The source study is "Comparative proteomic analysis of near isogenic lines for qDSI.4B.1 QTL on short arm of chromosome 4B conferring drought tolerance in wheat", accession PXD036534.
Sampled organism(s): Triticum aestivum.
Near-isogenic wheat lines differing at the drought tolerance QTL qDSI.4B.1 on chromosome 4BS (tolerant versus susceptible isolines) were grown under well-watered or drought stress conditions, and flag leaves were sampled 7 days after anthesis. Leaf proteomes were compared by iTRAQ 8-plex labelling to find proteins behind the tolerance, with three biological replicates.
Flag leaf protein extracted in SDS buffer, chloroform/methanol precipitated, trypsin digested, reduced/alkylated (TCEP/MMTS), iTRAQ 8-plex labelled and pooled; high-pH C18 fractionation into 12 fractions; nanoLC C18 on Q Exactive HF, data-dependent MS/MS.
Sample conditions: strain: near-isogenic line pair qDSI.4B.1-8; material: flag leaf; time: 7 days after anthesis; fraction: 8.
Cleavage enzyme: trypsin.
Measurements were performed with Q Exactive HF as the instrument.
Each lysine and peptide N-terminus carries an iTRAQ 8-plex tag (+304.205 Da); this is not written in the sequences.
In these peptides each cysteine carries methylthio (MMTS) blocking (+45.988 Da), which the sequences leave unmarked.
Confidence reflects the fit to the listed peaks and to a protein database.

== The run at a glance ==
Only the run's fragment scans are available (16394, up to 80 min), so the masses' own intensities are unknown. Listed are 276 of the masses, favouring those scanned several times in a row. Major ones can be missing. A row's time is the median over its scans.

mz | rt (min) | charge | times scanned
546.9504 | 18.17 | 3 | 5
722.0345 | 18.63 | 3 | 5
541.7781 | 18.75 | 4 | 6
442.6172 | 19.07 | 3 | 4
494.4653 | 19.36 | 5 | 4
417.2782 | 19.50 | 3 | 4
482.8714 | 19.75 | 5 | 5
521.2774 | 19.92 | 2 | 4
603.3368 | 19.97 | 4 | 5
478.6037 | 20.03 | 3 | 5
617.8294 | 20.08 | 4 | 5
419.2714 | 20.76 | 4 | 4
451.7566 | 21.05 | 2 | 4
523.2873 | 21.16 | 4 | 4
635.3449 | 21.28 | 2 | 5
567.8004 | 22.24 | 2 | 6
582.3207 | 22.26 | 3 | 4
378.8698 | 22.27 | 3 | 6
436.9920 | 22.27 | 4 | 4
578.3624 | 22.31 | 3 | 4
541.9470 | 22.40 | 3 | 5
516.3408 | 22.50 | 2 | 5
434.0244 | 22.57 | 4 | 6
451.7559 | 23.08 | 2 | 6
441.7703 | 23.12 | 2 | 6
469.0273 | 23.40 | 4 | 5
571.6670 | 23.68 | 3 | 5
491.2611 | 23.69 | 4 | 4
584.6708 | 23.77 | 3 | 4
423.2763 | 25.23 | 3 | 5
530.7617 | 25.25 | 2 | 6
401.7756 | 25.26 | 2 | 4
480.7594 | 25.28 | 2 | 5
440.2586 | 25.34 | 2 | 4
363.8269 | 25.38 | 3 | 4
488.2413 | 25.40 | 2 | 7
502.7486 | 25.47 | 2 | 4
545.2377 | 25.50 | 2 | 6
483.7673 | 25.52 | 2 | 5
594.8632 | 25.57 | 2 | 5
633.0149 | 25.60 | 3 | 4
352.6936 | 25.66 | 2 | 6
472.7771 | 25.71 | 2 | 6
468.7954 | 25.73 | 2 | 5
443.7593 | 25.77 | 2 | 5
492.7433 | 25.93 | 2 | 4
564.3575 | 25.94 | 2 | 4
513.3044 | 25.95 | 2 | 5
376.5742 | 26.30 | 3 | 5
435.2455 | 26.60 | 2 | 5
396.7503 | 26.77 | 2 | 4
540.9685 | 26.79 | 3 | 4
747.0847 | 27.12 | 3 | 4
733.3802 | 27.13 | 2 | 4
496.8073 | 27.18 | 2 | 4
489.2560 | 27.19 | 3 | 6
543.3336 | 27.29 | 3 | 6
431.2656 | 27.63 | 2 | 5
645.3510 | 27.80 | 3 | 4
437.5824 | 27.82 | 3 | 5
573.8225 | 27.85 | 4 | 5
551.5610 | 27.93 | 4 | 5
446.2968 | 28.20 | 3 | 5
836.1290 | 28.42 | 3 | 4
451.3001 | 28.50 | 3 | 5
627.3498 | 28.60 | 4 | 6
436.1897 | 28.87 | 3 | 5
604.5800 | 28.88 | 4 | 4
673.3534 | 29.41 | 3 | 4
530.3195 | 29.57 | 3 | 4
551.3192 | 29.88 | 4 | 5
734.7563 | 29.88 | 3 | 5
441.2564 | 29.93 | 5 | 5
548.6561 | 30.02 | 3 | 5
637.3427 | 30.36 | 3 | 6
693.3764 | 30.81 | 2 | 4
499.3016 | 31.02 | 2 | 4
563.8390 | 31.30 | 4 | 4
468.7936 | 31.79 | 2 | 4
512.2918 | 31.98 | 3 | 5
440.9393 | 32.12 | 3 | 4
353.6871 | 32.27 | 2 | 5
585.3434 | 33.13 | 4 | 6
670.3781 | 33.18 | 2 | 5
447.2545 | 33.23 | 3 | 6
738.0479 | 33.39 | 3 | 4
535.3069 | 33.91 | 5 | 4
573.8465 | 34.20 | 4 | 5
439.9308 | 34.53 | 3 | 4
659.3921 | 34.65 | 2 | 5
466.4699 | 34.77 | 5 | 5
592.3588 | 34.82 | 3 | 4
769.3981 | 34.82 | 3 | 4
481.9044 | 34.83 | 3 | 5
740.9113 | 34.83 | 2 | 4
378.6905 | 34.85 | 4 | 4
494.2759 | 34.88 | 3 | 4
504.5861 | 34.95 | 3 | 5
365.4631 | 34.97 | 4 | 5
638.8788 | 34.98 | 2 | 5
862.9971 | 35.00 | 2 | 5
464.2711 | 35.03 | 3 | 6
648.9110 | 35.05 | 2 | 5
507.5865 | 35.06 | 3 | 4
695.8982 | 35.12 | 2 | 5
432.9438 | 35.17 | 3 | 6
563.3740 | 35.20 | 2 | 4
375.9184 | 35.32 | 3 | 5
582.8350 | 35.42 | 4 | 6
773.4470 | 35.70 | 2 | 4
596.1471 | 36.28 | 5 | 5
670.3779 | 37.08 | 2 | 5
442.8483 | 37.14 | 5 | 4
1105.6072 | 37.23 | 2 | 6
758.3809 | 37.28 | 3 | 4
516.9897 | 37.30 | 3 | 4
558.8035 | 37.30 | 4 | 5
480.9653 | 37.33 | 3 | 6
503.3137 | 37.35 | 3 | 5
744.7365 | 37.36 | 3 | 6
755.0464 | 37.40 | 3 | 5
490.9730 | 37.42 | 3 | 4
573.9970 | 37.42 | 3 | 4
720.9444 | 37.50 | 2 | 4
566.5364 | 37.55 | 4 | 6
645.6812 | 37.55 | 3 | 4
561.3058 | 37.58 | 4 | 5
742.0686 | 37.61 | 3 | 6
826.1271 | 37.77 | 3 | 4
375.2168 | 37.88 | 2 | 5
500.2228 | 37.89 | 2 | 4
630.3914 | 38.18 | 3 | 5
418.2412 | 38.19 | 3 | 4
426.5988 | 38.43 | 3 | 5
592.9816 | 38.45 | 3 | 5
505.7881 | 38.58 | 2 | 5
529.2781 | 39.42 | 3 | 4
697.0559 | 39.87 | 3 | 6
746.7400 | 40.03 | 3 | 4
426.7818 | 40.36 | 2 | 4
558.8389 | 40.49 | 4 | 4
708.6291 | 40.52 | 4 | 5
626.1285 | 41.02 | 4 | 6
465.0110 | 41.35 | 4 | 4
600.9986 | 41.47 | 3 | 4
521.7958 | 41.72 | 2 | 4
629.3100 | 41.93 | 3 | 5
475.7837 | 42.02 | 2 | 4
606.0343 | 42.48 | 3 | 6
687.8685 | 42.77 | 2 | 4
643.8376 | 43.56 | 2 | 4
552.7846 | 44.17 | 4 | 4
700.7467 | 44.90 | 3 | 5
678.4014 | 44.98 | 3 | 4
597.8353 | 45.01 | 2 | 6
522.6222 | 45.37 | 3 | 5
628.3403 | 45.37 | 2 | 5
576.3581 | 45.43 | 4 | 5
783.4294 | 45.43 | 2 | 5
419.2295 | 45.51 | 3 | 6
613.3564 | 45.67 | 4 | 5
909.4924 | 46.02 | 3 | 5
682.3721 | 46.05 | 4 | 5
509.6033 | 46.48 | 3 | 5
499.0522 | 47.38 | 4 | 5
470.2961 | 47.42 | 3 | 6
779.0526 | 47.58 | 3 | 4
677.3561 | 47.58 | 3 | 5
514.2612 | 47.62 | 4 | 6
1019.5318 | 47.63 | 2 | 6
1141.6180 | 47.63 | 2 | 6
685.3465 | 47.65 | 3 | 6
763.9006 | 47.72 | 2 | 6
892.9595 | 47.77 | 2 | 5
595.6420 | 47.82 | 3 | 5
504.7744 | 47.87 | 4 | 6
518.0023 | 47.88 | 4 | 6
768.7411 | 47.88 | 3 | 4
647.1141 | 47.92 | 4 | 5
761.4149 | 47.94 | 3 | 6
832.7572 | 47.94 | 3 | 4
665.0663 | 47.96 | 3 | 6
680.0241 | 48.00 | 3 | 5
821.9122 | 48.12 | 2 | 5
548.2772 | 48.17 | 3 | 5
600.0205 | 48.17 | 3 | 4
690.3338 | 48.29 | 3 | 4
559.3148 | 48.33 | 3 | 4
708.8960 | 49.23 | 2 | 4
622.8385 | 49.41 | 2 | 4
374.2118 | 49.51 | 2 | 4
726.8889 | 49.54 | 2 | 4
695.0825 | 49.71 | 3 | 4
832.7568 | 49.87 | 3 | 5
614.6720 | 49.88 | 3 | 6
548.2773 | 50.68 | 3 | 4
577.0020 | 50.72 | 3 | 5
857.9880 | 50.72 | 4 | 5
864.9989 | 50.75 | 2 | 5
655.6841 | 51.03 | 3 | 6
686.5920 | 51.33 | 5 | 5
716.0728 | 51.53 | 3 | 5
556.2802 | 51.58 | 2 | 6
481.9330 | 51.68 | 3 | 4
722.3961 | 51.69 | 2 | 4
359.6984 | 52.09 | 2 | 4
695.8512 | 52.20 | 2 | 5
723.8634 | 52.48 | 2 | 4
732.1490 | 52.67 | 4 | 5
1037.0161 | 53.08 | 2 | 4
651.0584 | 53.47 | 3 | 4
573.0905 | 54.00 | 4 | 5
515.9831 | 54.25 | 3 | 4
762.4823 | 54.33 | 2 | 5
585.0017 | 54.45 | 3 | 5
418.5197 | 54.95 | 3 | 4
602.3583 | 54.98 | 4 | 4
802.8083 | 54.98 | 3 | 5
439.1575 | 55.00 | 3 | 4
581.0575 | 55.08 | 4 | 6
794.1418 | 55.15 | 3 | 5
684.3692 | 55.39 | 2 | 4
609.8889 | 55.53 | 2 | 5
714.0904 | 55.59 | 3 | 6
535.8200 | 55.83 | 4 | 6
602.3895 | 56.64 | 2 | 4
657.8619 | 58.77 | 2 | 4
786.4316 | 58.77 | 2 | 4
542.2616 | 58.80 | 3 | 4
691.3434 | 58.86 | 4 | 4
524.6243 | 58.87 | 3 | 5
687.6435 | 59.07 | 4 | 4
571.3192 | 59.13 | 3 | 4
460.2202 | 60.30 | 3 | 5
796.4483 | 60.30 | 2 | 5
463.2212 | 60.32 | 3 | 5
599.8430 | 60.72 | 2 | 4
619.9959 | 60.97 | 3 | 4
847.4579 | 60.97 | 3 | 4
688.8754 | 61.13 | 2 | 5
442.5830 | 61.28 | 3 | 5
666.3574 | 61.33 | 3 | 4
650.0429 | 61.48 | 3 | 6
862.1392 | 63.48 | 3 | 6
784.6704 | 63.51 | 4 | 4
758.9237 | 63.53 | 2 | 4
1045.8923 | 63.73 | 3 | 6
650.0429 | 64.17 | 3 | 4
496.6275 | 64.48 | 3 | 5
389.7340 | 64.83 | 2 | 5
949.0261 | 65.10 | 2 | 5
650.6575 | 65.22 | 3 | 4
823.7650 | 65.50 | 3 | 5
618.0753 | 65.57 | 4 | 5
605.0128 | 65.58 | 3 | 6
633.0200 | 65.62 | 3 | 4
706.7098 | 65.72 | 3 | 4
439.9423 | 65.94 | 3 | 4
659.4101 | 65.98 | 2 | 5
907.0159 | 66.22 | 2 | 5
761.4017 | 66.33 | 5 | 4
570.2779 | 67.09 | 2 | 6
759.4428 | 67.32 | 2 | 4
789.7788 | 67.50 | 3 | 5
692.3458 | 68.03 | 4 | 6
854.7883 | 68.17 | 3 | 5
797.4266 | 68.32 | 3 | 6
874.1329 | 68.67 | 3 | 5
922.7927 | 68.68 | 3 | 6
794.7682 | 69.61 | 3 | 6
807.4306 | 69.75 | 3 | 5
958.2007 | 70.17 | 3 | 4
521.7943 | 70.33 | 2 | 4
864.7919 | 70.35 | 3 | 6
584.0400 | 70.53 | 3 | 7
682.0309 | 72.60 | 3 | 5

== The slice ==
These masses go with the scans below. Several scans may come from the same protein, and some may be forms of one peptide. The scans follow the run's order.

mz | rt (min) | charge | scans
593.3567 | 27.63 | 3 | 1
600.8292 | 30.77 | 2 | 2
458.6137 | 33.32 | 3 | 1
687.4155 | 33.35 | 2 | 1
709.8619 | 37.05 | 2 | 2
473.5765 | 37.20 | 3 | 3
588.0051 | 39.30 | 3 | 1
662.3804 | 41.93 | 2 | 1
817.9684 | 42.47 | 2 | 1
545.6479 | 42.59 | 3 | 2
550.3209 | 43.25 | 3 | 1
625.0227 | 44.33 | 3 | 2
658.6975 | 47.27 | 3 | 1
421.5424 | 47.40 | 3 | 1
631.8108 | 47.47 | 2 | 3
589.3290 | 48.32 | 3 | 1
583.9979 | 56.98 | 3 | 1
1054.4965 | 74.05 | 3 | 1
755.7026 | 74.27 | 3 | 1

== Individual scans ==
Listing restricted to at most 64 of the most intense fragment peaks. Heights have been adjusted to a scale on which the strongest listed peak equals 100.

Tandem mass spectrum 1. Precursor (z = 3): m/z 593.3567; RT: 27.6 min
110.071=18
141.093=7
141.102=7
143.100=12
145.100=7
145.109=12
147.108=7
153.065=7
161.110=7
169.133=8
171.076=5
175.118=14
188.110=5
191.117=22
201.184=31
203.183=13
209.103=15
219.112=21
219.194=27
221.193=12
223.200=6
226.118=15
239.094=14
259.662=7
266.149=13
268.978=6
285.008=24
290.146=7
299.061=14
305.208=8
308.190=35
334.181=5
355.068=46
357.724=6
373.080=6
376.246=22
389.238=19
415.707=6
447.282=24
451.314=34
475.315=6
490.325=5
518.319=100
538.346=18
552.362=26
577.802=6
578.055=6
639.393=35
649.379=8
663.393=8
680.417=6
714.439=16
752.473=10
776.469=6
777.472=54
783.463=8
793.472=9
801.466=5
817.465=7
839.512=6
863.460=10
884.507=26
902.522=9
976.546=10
Candidate: AAAPVSTVPQTK
P(correct): 0.99
Next best: none
From: PIFI-like Ig-like domain-containing protein (CFC21_104032, A0A9R1N711)
Ions assigned:
- cleaved tag, 305.208
- b1, 376.246
- y4++, 389.238
- b2, 447.282
- y1, 451.314
- a3, 490.325
- b3, 518.319
- y2, 552.362
- y3-NH3, 663.393
- y3, 680.417
- b5, 714.439
- y4, 777.472
- b6-H2O, 783.463
- b6, 801.466
- b7-H2O, 884.507
- b7, 902.522

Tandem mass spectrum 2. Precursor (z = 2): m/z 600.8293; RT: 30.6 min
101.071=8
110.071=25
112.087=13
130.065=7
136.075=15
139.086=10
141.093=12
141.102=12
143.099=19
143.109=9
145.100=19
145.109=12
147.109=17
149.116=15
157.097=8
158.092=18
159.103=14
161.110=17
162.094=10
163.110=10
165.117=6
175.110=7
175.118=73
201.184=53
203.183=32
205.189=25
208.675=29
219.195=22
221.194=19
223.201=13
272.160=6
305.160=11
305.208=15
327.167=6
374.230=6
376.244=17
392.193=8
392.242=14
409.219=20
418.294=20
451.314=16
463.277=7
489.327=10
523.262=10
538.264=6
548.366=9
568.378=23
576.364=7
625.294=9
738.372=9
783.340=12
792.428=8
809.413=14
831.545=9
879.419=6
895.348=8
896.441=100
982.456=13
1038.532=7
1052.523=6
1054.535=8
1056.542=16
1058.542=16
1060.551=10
Candidate: SALSESFR
P(correct): 0.99
Next best: none
From: 2-hydroxyacyl-CoA lyase (LOC123072164, A0A9R1FQN0)
Ions assigned:
- imm. R-NH3, 112.087
- y1-NH3, 158.092
- y1, 175.118
- ALS internal, 272.160
- y2-NH3, 305.160
- y3-NH3, 392.193
- b1, 392.242
- y3, 409.219
- b2, 463.277
- y4, 538.264
- a3, 548.366
- b3, 576.364
- y5, 625.294
- y6, 738.372
- b5, 792.428
- y7, 809.413

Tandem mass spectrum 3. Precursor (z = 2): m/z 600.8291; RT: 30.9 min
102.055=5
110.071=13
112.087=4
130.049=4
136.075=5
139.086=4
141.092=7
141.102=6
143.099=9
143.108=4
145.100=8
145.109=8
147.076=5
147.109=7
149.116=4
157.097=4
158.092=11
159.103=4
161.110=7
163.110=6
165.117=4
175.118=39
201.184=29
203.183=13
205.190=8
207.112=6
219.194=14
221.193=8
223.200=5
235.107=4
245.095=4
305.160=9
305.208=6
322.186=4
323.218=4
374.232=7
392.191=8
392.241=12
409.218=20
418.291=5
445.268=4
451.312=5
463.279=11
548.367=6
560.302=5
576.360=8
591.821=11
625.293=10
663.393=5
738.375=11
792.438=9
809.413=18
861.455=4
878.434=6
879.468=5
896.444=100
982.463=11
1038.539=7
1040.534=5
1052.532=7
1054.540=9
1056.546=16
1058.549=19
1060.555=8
The same precursor as scan 2 and at about the same time. Recurring here: that scan's b2, b3, b5, y1, y3, y5, y6 and y7.
Candidate: SALSESFR
P(correct): 0.99
Next best: none
From: 2-hydroxyacyl-CoA lyase (LOC123072164, A0A9R1FQN0)
Ions assigned:
- imm. E, 102.055
- imm. R-NH3, 112.087
- y1-NH3, 158.092
- y1, 175.118
- y2-NH3, 305.160
- y2, 322.186
- y3-NH3, 392.191
- b1, 392.241
- y3, 409.218
- b2-H2O, 445.268
- b2, 463.279
- a3, 548.367
- b3, 576.360
- prec-H2O++, 591.821
- y5, 625.293
- b4, 663.393
- y6, 738.375
- b5, 792.438
- y7, 809.413
- b6-H2O, 861.455
- b6, 879.468

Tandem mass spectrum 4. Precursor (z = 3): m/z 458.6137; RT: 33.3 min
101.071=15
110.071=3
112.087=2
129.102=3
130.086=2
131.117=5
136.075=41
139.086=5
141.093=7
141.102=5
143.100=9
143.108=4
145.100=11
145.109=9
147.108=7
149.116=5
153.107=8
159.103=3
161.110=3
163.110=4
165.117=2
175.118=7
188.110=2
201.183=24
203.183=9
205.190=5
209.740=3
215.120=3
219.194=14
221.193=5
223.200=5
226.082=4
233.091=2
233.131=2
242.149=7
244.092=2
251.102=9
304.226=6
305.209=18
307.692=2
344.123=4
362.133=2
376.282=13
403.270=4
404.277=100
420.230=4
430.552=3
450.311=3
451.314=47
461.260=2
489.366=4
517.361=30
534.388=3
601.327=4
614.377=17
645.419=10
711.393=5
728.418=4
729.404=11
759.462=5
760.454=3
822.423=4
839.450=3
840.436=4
Candidate: VLGADYK
P(correct): 0.90
Next best: none
From: PGG domain-containing protein (LOC123133092, A0A3B6PD15)
Ions assigned:
- imm. Y, 136.075
- LGA internal, 242.149
- GAD internal, 244.092
- cleaved tag, 305.209
- y2++, 307.692
- a1, 376.282
- b1, 404.277
- y5-H2O++, 420.230
- y1, 451.314
- a2, 489.366
- b2, 517.361
- y2, 614.377
- b4, 645.419
- y3-H2O, 711.393
- y3, 729.404
- y5-H2O, 839.450
- y5-NH3, 840.436

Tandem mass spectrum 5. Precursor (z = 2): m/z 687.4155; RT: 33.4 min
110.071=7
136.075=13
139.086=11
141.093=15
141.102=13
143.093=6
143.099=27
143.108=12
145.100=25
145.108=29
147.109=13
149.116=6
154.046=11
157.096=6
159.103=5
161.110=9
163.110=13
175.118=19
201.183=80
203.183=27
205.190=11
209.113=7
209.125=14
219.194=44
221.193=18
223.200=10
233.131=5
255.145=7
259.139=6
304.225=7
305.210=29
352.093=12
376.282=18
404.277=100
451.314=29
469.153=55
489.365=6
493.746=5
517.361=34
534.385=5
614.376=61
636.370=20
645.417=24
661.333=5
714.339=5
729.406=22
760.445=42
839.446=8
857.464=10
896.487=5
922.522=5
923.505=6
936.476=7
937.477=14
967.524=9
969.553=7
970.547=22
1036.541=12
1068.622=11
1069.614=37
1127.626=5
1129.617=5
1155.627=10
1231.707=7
The same neutral mass as scan 4, in a different charge state and at about the same time. Shared peaks include that scan's b1, b2, b4, y1, y2 and y3.
Candidate: VLGADYK
P(correct): 0.98
Next best: none
From: PGG domain-containing protein (LOC123133092, A0A3B6PD15)
Ions assigned:
- imm. Y, 136.075
- cleaved tag, 305.210
- a1, 376.282
- b1, 404.277
- y1, 451.314
- a2, 489.365
- b2, 517.361
- y2, 614.376
- b4, 645.417
- y3, 729.406
- b5, 760.445
- y5-H2O, 839.446
- y5, 857.464
- b6, 923.505
- y6, 970.547

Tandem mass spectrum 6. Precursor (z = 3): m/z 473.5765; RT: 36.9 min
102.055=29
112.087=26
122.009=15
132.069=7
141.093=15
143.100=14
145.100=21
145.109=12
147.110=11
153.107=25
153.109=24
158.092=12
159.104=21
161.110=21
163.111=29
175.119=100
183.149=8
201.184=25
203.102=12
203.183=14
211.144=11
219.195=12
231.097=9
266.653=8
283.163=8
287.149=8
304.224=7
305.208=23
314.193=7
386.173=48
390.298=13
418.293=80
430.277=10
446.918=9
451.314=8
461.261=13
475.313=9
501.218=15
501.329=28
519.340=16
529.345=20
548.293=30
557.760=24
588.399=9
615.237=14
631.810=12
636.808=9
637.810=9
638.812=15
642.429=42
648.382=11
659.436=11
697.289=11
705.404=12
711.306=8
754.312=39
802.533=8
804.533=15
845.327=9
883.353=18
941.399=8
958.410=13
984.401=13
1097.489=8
Candidate: LTEGCSFRR
P(correct): 0.99
Next best: none
From: 40S ribosomal protein S27 (CFC21_053114, A0A9R1GBI2)
Ions assigned:
- imm. E, 102.055
- imm. R-NH3, 112.087
- y1-NH3, 158.092
- y1, 175.119
- TE-CO internal, 203.102
- TE internal, 231.097
- y4++, 283.163
- y2-NH3, 314.193
- y6++, 386.173
- a1, 390.298
- b1, 418.293
- y3-NH3, 461.261
- y8++, 501.218
- b2-H2O, 501.329
- b2, 519.340
- y4-NH3, 548.293
- b3, 648.382
- y5-NH3, 697.289
- b4, 705.404
- y6-NH3, 754.312
- y7-NH3, 883.353
- y8-NH3, 984.401

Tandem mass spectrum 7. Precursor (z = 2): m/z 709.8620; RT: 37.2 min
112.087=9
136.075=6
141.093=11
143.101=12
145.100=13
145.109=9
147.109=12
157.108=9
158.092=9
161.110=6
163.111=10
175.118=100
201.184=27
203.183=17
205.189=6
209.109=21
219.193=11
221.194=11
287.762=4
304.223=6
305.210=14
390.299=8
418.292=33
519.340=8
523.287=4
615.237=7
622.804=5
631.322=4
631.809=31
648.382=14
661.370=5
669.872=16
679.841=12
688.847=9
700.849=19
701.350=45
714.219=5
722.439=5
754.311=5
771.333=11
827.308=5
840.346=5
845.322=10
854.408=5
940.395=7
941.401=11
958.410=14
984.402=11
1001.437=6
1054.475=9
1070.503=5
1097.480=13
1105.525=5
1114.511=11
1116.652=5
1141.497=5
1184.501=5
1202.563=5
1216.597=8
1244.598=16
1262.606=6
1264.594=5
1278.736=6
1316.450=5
The same neutral mass as scan 6, at another charge and at about the same time. The peaks in common include scan 6's b1, b2, b3 and y1.
Candidate: LTEGCSFRR
P(correct): 0.90
Next best: none
From: 40S ribosomal protein S27 (CFC21_053114, A0A9R1GBI2)
Ions assigned:
- imm. R-NH3, 112.087
- y1-H2O, 157.108
- y1-NH3, 158.092
- y1, 175.118
- cleaved tag, 305.210
- a1, 390.299
- b1, 418.292
- b2, 519.340
- b8++, 622.804
- b3, 648.382
- prec-H2O++, 700.849
- prec-NH3++, 701.350
- y6-NH3, 754.311
- y6, 771.333
- b5, 854.408
- y8-NH3, 984.402
- y8, 1001.437
- b7-H2O, 1070.503
- a8, 1216.597
- b8, 1244.598

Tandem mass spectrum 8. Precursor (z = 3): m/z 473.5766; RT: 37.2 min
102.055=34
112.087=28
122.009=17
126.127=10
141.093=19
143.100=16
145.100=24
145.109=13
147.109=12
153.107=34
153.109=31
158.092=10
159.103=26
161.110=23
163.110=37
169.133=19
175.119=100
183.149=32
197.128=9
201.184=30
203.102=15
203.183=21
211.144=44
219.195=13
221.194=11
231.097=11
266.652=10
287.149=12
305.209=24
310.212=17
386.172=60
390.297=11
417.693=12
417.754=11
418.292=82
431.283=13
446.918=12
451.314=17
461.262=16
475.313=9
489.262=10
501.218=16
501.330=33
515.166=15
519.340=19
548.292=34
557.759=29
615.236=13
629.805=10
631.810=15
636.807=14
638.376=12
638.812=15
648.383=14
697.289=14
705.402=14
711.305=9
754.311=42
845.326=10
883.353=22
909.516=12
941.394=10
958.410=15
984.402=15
Same precursor as scan 6 and at about the same time. Recurring here: that scan's b1, b2, b3, b4, y1, y6++ and y8++.
Candidate: LTEGCSFRR
P(correct): 0.99
Next best: none
From: 40S ribosomal protein S27 (CFC21_053114, A0A9R1GBI2)
Ions assigned:
- imm. E, 102.055
- imm. R-NH3, 112.087
- y1-NH3, 158.092
- y1, 175.119
- cleaved tag, 305.209
- y6++, 386.172
- a1, 390.297
- b1, 418.292
- y3-NH3, 461.262
- y8++, 501.218
- b2-H2O, 501.330
- b2, 519.340
- y4-NH3, 548.292
- b3, 648.383
- y5-NH3, 697.289
- b4, 705.402
- y6-NH3, 754.311
- y7-NH3, 883.353
- y8-NH3, 984.402

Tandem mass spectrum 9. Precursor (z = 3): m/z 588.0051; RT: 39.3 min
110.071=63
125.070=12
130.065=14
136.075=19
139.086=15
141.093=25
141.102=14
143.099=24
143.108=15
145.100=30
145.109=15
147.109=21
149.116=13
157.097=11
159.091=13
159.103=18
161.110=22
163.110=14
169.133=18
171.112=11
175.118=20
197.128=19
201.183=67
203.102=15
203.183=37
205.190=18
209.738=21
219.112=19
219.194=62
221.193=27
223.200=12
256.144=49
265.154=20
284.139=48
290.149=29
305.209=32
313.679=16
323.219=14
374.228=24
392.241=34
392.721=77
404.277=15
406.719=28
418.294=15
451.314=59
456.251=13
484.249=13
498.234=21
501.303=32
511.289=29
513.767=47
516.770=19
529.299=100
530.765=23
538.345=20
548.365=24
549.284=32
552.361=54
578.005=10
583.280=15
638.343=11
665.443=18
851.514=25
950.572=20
Candidate: SHPWVDAITK
P(correct): 0.99
Next best: none
From: 2-hydroxyacyl-CoA lyase (LOC123072164, A0A9R1FQN0)
Ions assigned:
- imm. H, 110.071
- imm. W, 159.091
- b2-H2O++, 256.144
- b2++, 265.154
- cleaved tag, 305.209
- b3++, 313.679
- b1, 392.241
- b4++, 406.719
- y1, 451.314
- b5++, 456.251
- PWVD internal, 498.234
- a2, 501.303
- b2-H2O, 511.289
- b6++, 513.767
- b2, 529.299
- b7++, 549.284
- y2, 552.361
- y3, 665.443
- y5, 851.514
- y6, 950.572

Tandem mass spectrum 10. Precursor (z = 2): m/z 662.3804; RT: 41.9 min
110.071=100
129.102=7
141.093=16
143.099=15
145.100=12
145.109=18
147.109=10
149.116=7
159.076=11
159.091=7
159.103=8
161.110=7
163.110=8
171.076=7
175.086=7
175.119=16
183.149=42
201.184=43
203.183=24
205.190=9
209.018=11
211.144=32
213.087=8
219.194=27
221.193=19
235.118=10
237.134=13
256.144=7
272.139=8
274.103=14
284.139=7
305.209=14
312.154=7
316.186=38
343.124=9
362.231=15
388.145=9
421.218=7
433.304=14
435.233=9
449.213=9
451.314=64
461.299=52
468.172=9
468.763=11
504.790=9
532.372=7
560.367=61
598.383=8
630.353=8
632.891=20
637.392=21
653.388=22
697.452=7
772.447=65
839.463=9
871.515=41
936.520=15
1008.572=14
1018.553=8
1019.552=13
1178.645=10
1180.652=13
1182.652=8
Candidate: GVVPDVHPLS
P(correct): 0.99
Next best: none
From: 2-hydroxyacyl-CoA lyase (LOC123072164, A0A9R1FQN0)
Ions assigned:
- imm. H, 110.071
- cleaved tag, 305.209
- VPD internal, 312.154
- y3, 316.186
- b1, 362.231
- a2, 433.304
- y4-H2O, 435.233
- PDVH internal, 449.213
- b2, 461.299
- b7++, 504.790
- a3, 532.372
- b3, 560.367
- b5, 772.447
- b6, 871.515
- b7, 1008.572

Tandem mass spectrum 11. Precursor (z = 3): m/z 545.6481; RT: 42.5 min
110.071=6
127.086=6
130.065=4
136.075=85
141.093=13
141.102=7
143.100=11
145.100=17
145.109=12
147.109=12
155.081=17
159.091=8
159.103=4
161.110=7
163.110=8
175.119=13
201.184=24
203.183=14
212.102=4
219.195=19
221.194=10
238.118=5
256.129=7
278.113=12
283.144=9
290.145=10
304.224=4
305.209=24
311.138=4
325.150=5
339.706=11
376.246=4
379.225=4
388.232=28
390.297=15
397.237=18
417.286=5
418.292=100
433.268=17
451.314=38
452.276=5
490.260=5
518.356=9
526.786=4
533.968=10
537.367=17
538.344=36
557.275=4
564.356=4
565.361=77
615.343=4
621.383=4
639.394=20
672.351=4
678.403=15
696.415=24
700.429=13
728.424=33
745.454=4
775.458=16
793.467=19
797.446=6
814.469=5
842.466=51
Candidate: IFYNPGTSK
P(correct): 0.99
Next best: none
From: a variant or close relative of PIFI-like Ig-like domain-containing protein (CFC21_104032, A0A9R1N711)
Ions assigned:
- PG-CO internal, 127.086
- imm. Y, 136.075
- PG internal, 155.081
- NP internal, 212.102
- PGT-H2O internal, 238.118
- PGT internal, 256.129
- YN internal, 278.113
- FY-CO internal, 283.144
- cleaved tag, 305.209
- FY internal, 311.138
- y4-H2O++, 339.706
- y5-H2O++, 388.232
- a1, 390.297
- y5++, 397.237
- b1, 418.292
- y1, 451.314
- y7-H2O++, 526.786
- a2, 537.367
- y2, 538.344
- b2, 565.361
- y3-H2O, 621.383
- y3, 639.394
- y4-H2O, 678.403
- y4, 696.415
- a3, 700.429
- b3, 728.424
- y5-H2O, 775.458
- y5, 793.467
- a4, 814.469
- b4, 842.466

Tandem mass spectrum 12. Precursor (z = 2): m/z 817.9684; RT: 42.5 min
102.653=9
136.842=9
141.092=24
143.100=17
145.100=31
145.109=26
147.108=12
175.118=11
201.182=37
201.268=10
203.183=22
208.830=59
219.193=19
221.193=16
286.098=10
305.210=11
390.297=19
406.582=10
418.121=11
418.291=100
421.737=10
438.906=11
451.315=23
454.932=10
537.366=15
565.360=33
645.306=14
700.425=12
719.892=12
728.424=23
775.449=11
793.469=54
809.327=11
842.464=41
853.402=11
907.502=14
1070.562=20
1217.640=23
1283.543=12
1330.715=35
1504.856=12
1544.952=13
Same neutral mass as scan 11, at another charge and at about the same time. Recurring here: scan 11's b1, b2, b3, b4, y1 and y5.
Candidate: IFYNPGTSK
P(correct): 0.99
Next best: none
From: a variant or close relative of PIFI-like Ig-like domain-containing protein (CFC21_104032, A0A9R1N711)
Ions assigned:
- cleaved tag, 305.210
- a1, 390.297
- b1, 418.291
- y1, 451.315
- a2, 537.366
- b2, 565.360
- a3, 700.425
- b3, 728.424
- y5-H2O, 775.449
- y5, 793.469
- b4, 842.464
- y6, 907.502
- y7, 1070.562
- y8, 1217.640

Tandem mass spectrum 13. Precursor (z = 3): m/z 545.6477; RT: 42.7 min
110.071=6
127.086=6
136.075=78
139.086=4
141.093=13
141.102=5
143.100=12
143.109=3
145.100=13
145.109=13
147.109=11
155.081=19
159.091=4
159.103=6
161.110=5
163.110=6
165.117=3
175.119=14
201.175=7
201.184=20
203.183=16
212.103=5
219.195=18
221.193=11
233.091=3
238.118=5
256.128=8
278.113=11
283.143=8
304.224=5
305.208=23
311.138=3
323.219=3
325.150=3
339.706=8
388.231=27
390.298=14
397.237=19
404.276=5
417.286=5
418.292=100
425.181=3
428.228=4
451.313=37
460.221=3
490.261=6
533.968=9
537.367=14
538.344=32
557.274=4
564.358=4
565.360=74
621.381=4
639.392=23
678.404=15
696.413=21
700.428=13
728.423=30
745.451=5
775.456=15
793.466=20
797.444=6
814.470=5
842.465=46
Same neutral mass as scan 12, at another charge and at about the same time. The peaks in common include that scan's b1, b2, b3, b4, y1 and y5.
Candidate: IFYNPGTSK
P(correct): 0.99
Next best: none
From: a variant or close relative of PIFI-like Ig-like domain-containing protein (CFC21_104032, A0A9R1N711)
Ions assigned:
- PG-CO internal, 127.086
- imm. Y, 136.075
- PG internal, 155.081
- NP internal, 212.103
- PGT-H2O internal, 238.118
- PGT internal, 256.128
- YN internal, 278.113
- FY-CO internal, 283.143
- cleaved tag, 305.208
- FY internal, 311.138
- y4-H2O++, 339.706
- y5-H2O++, 388.231
- a1, 390.298
- y5++, 397.237
- b1, 418.292
- FYN internal, 425.181
- y1, 451.313
- a2, 537.367
- y2, 538.344
- b2, 565.360
- y3-H2O, 621.381
- y3, 639.392
- y4-H2O, 678.404
- y4, 696.413
- a3, 700.428
- b3, 728.423
- y5-H2O, 775.456
- y5, 793.466
- a4, 814.470
- b4, 842.465

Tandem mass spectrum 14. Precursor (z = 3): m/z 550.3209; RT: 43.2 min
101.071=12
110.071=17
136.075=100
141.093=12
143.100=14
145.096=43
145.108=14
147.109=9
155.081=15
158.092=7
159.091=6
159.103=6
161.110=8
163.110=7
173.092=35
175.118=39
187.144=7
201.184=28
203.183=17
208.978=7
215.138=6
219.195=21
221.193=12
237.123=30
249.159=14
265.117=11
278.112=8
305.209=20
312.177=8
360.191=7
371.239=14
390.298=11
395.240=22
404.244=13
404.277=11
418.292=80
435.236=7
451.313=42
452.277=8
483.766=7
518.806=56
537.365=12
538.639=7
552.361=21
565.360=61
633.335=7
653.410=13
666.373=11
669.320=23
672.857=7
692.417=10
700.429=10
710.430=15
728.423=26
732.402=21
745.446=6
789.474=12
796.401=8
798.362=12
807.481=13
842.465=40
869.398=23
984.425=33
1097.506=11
Candidate: IFYNPGTTK
P(correct): 0.99
Next best: none
From: PIFI-like Ig-like domain-containing protein (CFC21_104032, A0A9R1N711)
Ions assigned:
- imm. Y, 136.075
- PG internal, 155.081
- YN internal, 278.112
- cleaved tag, 305.209
- a1, 390.298
- y5-H2O++, 395.240
- y5++, 404.244
- b1, 418.292
- y1, 451.313
- a2, 537.365
- y2, 552.361
- b2, 565.360
- y3, 653.410
- y4-H2O, 692.417
- a3, 700.429
- y4, 710.430
- b3, 728.423
- y5-H2O, 789.474
- y5, 807.481
- b4, 842.465

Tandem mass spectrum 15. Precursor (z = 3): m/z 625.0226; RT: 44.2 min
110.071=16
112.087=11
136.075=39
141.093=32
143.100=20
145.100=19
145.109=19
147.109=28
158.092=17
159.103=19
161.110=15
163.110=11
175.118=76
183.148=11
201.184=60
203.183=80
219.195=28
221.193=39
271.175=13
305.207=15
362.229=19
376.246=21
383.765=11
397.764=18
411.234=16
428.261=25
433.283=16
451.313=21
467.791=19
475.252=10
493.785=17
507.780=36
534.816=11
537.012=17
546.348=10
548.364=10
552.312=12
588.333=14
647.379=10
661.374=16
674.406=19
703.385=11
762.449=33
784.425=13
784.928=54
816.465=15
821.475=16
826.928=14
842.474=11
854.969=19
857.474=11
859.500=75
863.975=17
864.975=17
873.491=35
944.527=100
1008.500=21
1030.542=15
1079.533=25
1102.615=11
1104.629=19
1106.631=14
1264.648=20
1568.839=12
Candidate: GKACPPIYTIR
P(correct): 0.99
Next best: none
From: PIFI-like Ig-like domain-containing protein (CFC21_104032, A0A9R1N711)
Ions assigned:
- imm. R-NH3, 112.087
- imm. Y, 136.075
- y1-NH3, 158.092
- y1, 175.118
- y2-NH3, 271.175
- b1, 362.229
- b2++, 397.764
- b3++, 433.283
- PIYT internal, 475.252
- b4++, 507.780
- y4, 552.312
- PIYTI internal, 588.333
- y5-H2O, 647.379
- b7++, 661.374
- y6, 762.449
- b9-H2O++, 784.425
- b9-NH3++, 784.928
- y7-NH3, 842.474
- y7, 859.500
- y8, 1008.500
- y9, 1079.533
- b9-NH3, 1568.839

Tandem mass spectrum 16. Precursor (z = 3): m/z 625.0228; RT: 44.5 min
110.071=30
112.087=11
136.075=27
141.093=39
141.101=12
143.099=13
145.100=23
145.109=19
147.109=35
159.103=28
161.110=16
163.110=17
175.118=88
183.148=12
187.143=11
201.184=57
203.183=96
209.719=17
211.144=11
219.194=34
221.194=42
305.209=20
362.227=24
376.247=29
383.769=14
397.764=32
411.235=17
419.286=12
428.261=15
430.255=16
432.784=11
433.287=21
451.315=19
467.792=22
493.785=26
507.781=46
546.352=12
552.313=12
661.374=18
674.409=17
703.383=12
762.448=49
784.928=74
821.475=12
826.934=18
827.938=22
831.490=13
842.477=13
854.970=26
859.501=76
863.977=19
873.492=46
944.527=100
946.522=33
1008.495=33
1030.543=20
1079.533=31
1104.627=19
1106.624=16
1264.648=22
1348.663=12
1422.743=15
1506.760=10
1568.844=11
Same precursor as scan 15 and at about the same time. Recurring here: that scan's b4++, b7++, y1, y4, y6, y7, y8 and y9.
Candidate: GKACPPIYTIR
P(correct): 0.99
Next best: none
From: PIFI-like Ig-like domain-containing protein (CFC21_104032, A0A9R1N711)
Ions assigned:
- imm. R-NH3, 112.087
- imm. Y, 136.075
- y1, 175.118
- cleaved tag, 305.209
- b1, 362.227
- b2++, 397.764
- y7++, 430.255
- b3++, 433.287
- b4++, 507.781
- y4, 552.313
- b7++, 661.374
- y6, 762.448
- b9-NH3++, 784.928
- y7-NH3, 842.477
- y7, 859.501
- y8, 1008.495
- y9, 1079.533
- b9-NH3, 1568.844

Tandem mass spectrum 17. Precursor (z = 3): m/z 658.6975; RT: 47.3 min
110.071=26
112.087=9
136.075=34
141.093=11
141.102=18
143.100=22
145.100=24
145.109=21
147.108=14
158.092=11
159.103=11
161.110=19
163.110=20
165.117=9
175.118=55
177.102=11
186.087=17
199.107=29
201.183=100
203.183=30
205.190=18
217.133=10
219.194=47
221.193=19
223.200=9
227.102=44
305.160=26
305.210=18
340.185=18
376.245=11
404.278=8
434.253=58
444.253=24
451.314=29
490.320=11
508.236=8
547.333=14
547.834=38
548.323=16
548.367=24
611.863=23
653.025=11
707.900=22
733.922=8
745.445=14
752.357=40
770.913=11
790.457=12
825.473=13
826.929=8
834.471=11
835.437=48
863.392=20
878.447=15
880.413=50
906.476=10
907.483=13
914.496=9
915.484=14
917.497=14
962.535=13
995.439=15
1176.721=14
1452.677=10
Candidate: EIKDQPFCLAR
P(correct): 0.99
Next best: none
From: 2-hydroxyacyl-CoA lyase (LOC123072164, A0A9R1FQN0)
Ions assigned:
- imm. R-NH3, 112.087
- y1-NH3, 158.092
- y1, 175.118
- cleaved tag, 305.210
- b1, 434.253
- b3++, 490.320
- y4, 508.236
- b2, 547.333
- b4++, 547.834
- b5++, 611.863
- b7++, 733.922
- y6, 752.357
- y10++, 770.913
- y7-NH3, 863.392
- y7, 880.413
- y8, 995.439

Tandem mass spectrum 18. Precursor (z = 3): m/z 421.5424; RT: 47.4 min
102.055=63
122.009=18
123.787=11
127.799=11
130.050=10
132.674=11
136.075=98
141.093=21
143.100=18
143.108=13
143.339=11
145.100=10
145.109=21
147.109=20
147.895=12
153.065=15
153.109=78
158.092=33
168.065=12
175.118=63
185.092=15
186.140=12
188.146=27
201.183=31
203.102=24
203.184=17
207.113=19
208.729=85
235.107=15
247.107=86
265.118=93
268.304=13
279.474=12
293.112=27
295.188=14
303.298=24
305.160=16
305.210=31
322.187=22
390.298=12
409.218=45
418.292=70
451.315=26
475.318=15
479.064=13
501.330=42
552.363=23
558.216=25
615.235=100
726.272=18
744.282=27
Compared with scan 7, this peptide measures about 156.10 Da lighter. The peaks in common include that scan's b1 and y1. Shifted by that mass: that scan's y6 to 615.235 (y5 here).
Candidate: LTEGCSFR
P(correct): 0.99
Next best: none
From: 40S ribosomal protein S27 (CFC21_053114, A0A9R1GBI2)
Ions assigned:
- imm. E, 102.055
- y1-NH3, 158.092
- y1, 175.118
- y2-NH3, 305.160
- cleaved tag, 305.210
- y2, 322.187
- a1, 390.298
- y3, 409.218
- b1, 418.292
- b2-H2O, 501.330
- y4, 558.216
- y5, 615.235
- y6-H2O, 726.272
- y6, 744.282

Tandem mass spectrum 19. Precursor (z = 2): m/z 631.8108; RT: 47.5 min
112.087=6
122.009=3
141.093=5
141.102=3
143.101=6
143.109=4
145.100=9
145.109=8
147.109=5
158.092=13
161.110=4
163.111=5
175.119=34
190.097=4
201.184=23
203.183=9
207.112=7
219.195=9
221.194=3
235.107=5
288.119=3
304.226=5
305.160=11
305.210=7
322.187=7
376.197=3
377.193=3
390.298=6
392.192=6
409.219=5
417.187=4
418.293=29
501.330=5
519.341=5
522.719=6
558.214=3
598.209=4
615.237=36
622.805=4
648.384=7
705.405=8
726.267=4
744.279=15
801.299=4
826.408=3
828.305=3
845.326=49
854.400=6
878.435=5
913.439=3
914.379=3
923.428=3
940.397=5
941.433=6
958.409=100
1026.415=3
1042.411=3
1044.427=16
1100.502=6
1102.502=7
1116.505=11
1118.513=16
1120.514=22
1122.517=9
The same neutral mass as scan 18, in a different charge state and at about the same time. Shared peaks include scan 18's b1, y1, y2, y3, y4, y5 and y6.
Candidate: LTEGCSFR
P(correct): 0.99
Next best: none
From: 40S ribosomal protein S27 (CFC21_053114, A0A9R1GBI2)
Ions assigned:
- imm. R-NH3, 112.087
- y1-NH3, 158.092
- y1, 175.119
- SF-CO internal, 207.112
- SF internal, 235.107
- TEG internal, 288.119
- y2-NH3, 305.160
- cleaved tag, 305.210
- y2, 322.187
- a1, 390.298
- y3-NH3, 392.192
- y3, 409.219
- b1, 418.293
- b2-H2O, 501.330
- b2, 519.341
- y4, 558.214
- y5-NH3, 598.209
- y5, 615.237
- prec-H2O++, 622.805
- b3, 648.384
- b4, 705.405
- y6-H2O, 726.267
- y6, 744.279
- a5, 826.408
- y7-NH3, 828.305
- y7, 845.326
- b5, 854.400
- a6, 913.439
- b6-H2O, 923.428
- b6, 941.433

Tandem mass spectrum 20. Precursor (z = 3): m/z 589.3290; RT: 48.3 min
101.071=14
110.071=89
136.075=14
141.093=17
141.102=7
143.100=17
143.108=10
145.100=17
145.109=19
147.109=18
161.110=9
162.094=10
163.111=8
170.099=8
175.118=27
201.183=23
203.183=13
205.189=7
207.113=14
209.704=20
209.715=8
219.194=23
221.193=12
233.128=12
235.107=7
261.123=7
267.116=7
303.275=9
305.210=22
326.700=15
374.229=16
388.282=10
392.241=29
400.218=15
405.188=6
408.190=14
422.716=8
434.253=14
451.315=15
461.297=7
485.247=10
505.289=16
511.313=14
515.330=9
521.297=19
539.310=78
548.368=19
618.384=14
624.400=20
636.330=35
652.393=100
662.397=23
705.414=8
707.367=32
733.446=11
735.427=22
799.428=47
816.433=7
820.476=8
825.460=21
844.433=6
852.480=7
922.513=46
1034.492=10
Candidate: SFIM[+15.9949]FSGQKP
P(correct): 0.99
Next best: none
From: Methyltransferase type 11 domain-containing protein (LOC123168759, A0A3B6TP89)
Ions assigned:
- imm. Q, 101.071
- cleaved tag, 305.210
- b1, 392.241
- FIM[+15.9949] internal, 408.190
- a2, 511.313
- b2-H2O, 521.297
- b2, 539.310
- y2, 548.368
- GQK internal, 618.384
- a3, 624.400
- b3, 652.393
- SGQK internal, 705.414
- y4, 733.446
- b4-CH4SO, 735.427
- b4, 799.428
- y5, 820.476
Another precursor seems to contribute: EAMAHPYFLQVR, charge 3, m/z 589.32; its peaks: y1 175.118, b2 505.289, y4 515.330, b3 636.330, y5 662.397, b4 707.367, y6 825.460, y7 922.513

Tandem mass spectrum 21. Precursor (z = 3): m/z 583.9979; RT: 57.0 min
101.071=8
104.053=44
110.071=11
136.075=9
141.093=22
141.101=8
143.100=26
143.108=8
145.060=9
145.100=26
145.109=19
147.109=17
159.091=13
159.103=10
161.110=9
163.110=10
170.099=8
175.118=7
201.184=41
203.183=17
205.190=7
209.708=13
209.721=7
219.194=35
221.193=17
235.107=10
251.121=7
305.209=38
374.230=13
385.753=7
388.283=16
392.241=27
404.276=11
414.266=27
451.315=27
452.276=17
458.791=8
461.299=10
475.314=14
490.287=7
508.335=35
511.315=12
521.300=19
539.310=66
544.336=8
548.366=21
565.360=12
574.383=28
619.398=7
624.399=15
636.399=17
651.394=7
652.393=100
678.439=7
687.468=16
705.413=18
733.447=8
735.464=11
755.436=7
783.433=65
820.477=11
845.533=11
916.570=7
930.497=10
Against scan 20, this peptide measures about 15.99 Da lighter. Shared peaks include scan 20's b1, b2, b3, y2, y4 and y5. Moved by the same mass: that scan's b4 to 783.433.
Candidate: SFIMFSGQKP
P(correct): 0.99
Next best: none
From: Methyltransferase type 11 domain-containing protein (LOC123168759, A0A3B6TP89)
Ions assigned:
- imm. Q, 101.071
- imm. M, 104.053
- cleaved tag, 305.209
- b1, 392.241
- a2, 511.315
- b2-H2O, 521.300
- b2, 539.310
- y2, 548.366
- a3, 624.399
- b3, 652.393
- SGQK internal, 705.413
- y4, 733.447
- a4, 755.436
- b4, 783.433
- y5, 820.477
- b5, 930.497

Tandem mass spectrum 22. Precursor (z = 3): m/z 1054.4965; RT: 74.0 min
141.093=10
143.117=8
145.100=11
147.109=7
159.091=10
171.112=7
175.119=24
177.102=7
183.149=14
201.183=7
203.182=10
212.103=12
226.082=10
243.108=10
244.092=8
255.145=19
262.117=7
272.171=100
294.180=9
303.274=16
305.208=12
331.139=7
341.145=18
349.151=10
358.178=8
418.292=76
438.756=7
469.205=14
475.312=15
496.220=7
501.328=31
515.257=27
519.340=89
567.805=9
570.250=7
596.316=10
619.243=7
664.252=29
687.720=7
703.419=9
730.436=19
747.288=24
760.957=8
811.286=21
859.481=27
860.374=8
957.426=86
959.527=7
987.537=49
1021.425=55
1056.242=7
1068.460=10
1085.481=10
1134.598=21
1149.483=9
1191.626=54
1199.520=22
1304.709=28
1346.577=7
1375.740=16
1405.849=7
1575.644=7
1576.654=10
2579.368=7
Candidate: LTPNEQFGIAFN[+0.9840]GGFNQPIM[+15.9949]CGGEPR
P(correct): 0.65
Next best: LTPNEQFGIAFNGGFN[+0.9840]QPIM[+15.9949]CGGEPR - 0.20
From: PIFI-like Ig-like domain-containing protein (CFC21_104032, A0A9R1N711)
Ions assigned for the first candidate:
- GI-CO internal, 143.117
- GI internal, 171.112
- y1, 175.119
- PN internal, 212.103
- NE-H2O internal, 226.082
- NQ internal, 243.108
- NE internal, 244.092
- y2-NH3, 255.145
- FN internal, 262.117
- y2, 272.171
- PNE internal, 341.145
- PIM[+15.9949] internal, 358.178
- b1, 418.292
- PNEQ internal, 469.205
- b2-H2O, 501.328
- y5, 515.257
- b2, 519.340
- y6, 664.252
- b4, 730.436
- y7-CH4SO, 747.288
- y7, 811.286
- b5, 859.481
- y8-CH4SO, 860.374
- y9-CH4SO, 957.426
- b6, 987.537
- y9, 1021.425
- y10-CH4SO, 1085.481
- b7, 1134.598
- y10, 1149.483
- b8, 1191.626
- y11-CH4SO, 1199.520
- b9, 1304.709
- b10, 1375.740

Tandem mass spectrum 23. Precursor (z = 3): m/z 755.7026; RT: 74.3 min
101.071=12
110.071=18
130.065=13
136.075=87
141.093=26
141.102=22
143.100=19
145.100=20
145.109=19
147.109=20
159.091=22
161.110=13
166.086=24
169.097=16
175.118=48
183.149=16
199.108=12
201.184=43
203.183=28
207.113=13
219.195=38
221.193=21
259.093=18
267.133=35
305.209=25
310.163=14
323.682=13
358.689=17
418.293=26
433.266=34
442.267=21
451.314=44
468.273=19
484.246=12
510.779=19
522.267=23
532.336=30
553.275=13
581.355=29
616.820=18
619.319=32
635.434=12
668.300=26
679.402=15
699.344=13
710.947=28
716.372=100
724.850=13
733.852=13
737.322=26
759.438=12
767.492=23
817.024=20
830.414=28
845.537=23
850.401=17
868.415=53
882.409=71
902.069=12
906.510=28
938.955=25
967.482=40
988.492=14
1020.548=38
Candidate: CVDSIVFSSFNPPPSYR
P(correct): 0.99
Next best: none
From: Clu domain-containing protein (LOC123138009, A0A3B6PNW2)
Ions assigned:
- imm. Y, 136.075
- y1, 175.118
- cleaved tag, 305.209
- y5++, 310.163
- y6++, 358.689
- y4, 522.267
- b2, 553.275
- y5, 619.319
- b3, 668.300
- y12++, 699.344
- y6, 716.372
- b4-H2O, 737.322
- y7, 830.414
- b5-H2O, 850.401
- b5, 868.415
- b6, 967.482

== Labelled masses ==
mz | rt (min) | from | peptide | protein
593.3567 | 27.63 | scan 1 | AAAPVSTVPQTK | PIFI-like Ig-like domain-containing protein (A0A9R1N711)
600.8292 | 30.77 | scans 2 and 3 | SALSESFR | 2-hydroxyacyl-CoA lyase (A0A9R1FQN0)
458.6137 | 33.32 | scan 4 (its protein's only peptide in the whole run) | VLGADYK | PGG domain-containing protein (A0A3B6PD15) (rests on one peptide)
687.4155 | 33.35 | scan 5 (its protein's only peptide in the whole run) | VLGADYK | PGG domain-containing protein (A0A3B6PD15) (rests on one peptide)
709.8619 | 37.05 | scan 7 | LTEGCSFRR | 40S ribosomal protein S27 (A0A9R1GBI2)
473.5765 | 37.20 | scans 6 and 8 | LTEGCSFRR | 40S ribosomal protein S27 (A0A9R1GBI2)
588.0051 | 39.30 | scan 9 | SHPWVDAITK | 2-hydroxyacyl-CoA lyase (A0A9R1FQN0)
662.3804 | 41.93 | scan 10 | GVVPDVHPLS | 2-hydroxyacyl-CoA lyase (A0A9R1FQN0)
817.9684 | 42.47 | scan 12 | IFYNPGTSK | a variant or close relative of PIFI-like Ig-like domain-containing protein (A0A9R1N711)
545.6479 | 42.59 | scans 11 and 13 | IFYNPGTSK | a variant or close relative of PIFI-like Ig-like domain-containing protein (A0A9R1N711)
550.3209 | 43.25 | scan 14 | IFYNPGTTK | PIFI-like Ig-like domain-containing protein (A0A9R1N711)
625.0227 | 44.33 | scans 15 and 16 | GKACPPIYTIR | PIFI-like Ig-like domain-containing protein (A0A9R1N711)
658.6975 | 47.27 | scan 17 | EIKDQPFCLAR | 2-hydroxyacyl-CoA lyase (A0A9R1FQN0)
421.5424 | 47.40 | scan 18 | LTEGCSFR | 40S ribosomal protein S27 (A0A9R1GBI2)
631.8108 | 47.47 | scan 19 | LTEGCSFR | 40S ribosomal protein S27 (A0A9R1GBI2)
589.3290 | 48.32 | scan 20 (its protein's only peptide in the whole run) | SFIM[+15.9949]FSGQKP | Methyltransferase type 11 domain-containing protein (A0A3B6TP89) (rests on one peptide)
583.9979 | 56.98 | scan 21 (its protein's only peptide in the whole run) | SFIMFSGQKP | Methyltransferase type 11 domain-containing protein (A0A3B6TP89) (rests on one peptide)
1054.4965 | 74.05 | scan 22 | LTPNEQFGIAFN[+0.9840]GGFNQPIM[+15.9949]CGGEPR (uncertain) | PIFI-like Ig-like domain-containing protein (A0A9R1N711)
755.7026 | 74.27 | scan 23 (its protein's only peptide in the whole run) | CVDSIVFSSFNPPPSYR | Clu domain-containing protein (A0A3B6PNW2) (rests on one peptide)

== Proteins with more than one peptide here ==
- Scans 1, 11, 12, 13, 14, 15, 16 and 22: 5 peptides of PIFI-like Ig-like domain-containing protein (CFC21_104032, A0A9R1N711) or of its close relatives.
- Scans 2, 3, 9, 10 and 17: 4 peptides of 2-hydroxyacyl-CoA lyase (LOC123072164, A0A9R1FQN0). These scans cover residues 256-265, 338-358 and 540-547 of its 573 residues.
- Scans 6, 7, 8, 18 and 19: 2 peptides of 40S ribosomal protein S27 (CFC21_053114, A0A9R1GBI2). These scans cover residues 79-87 of its 90 residues.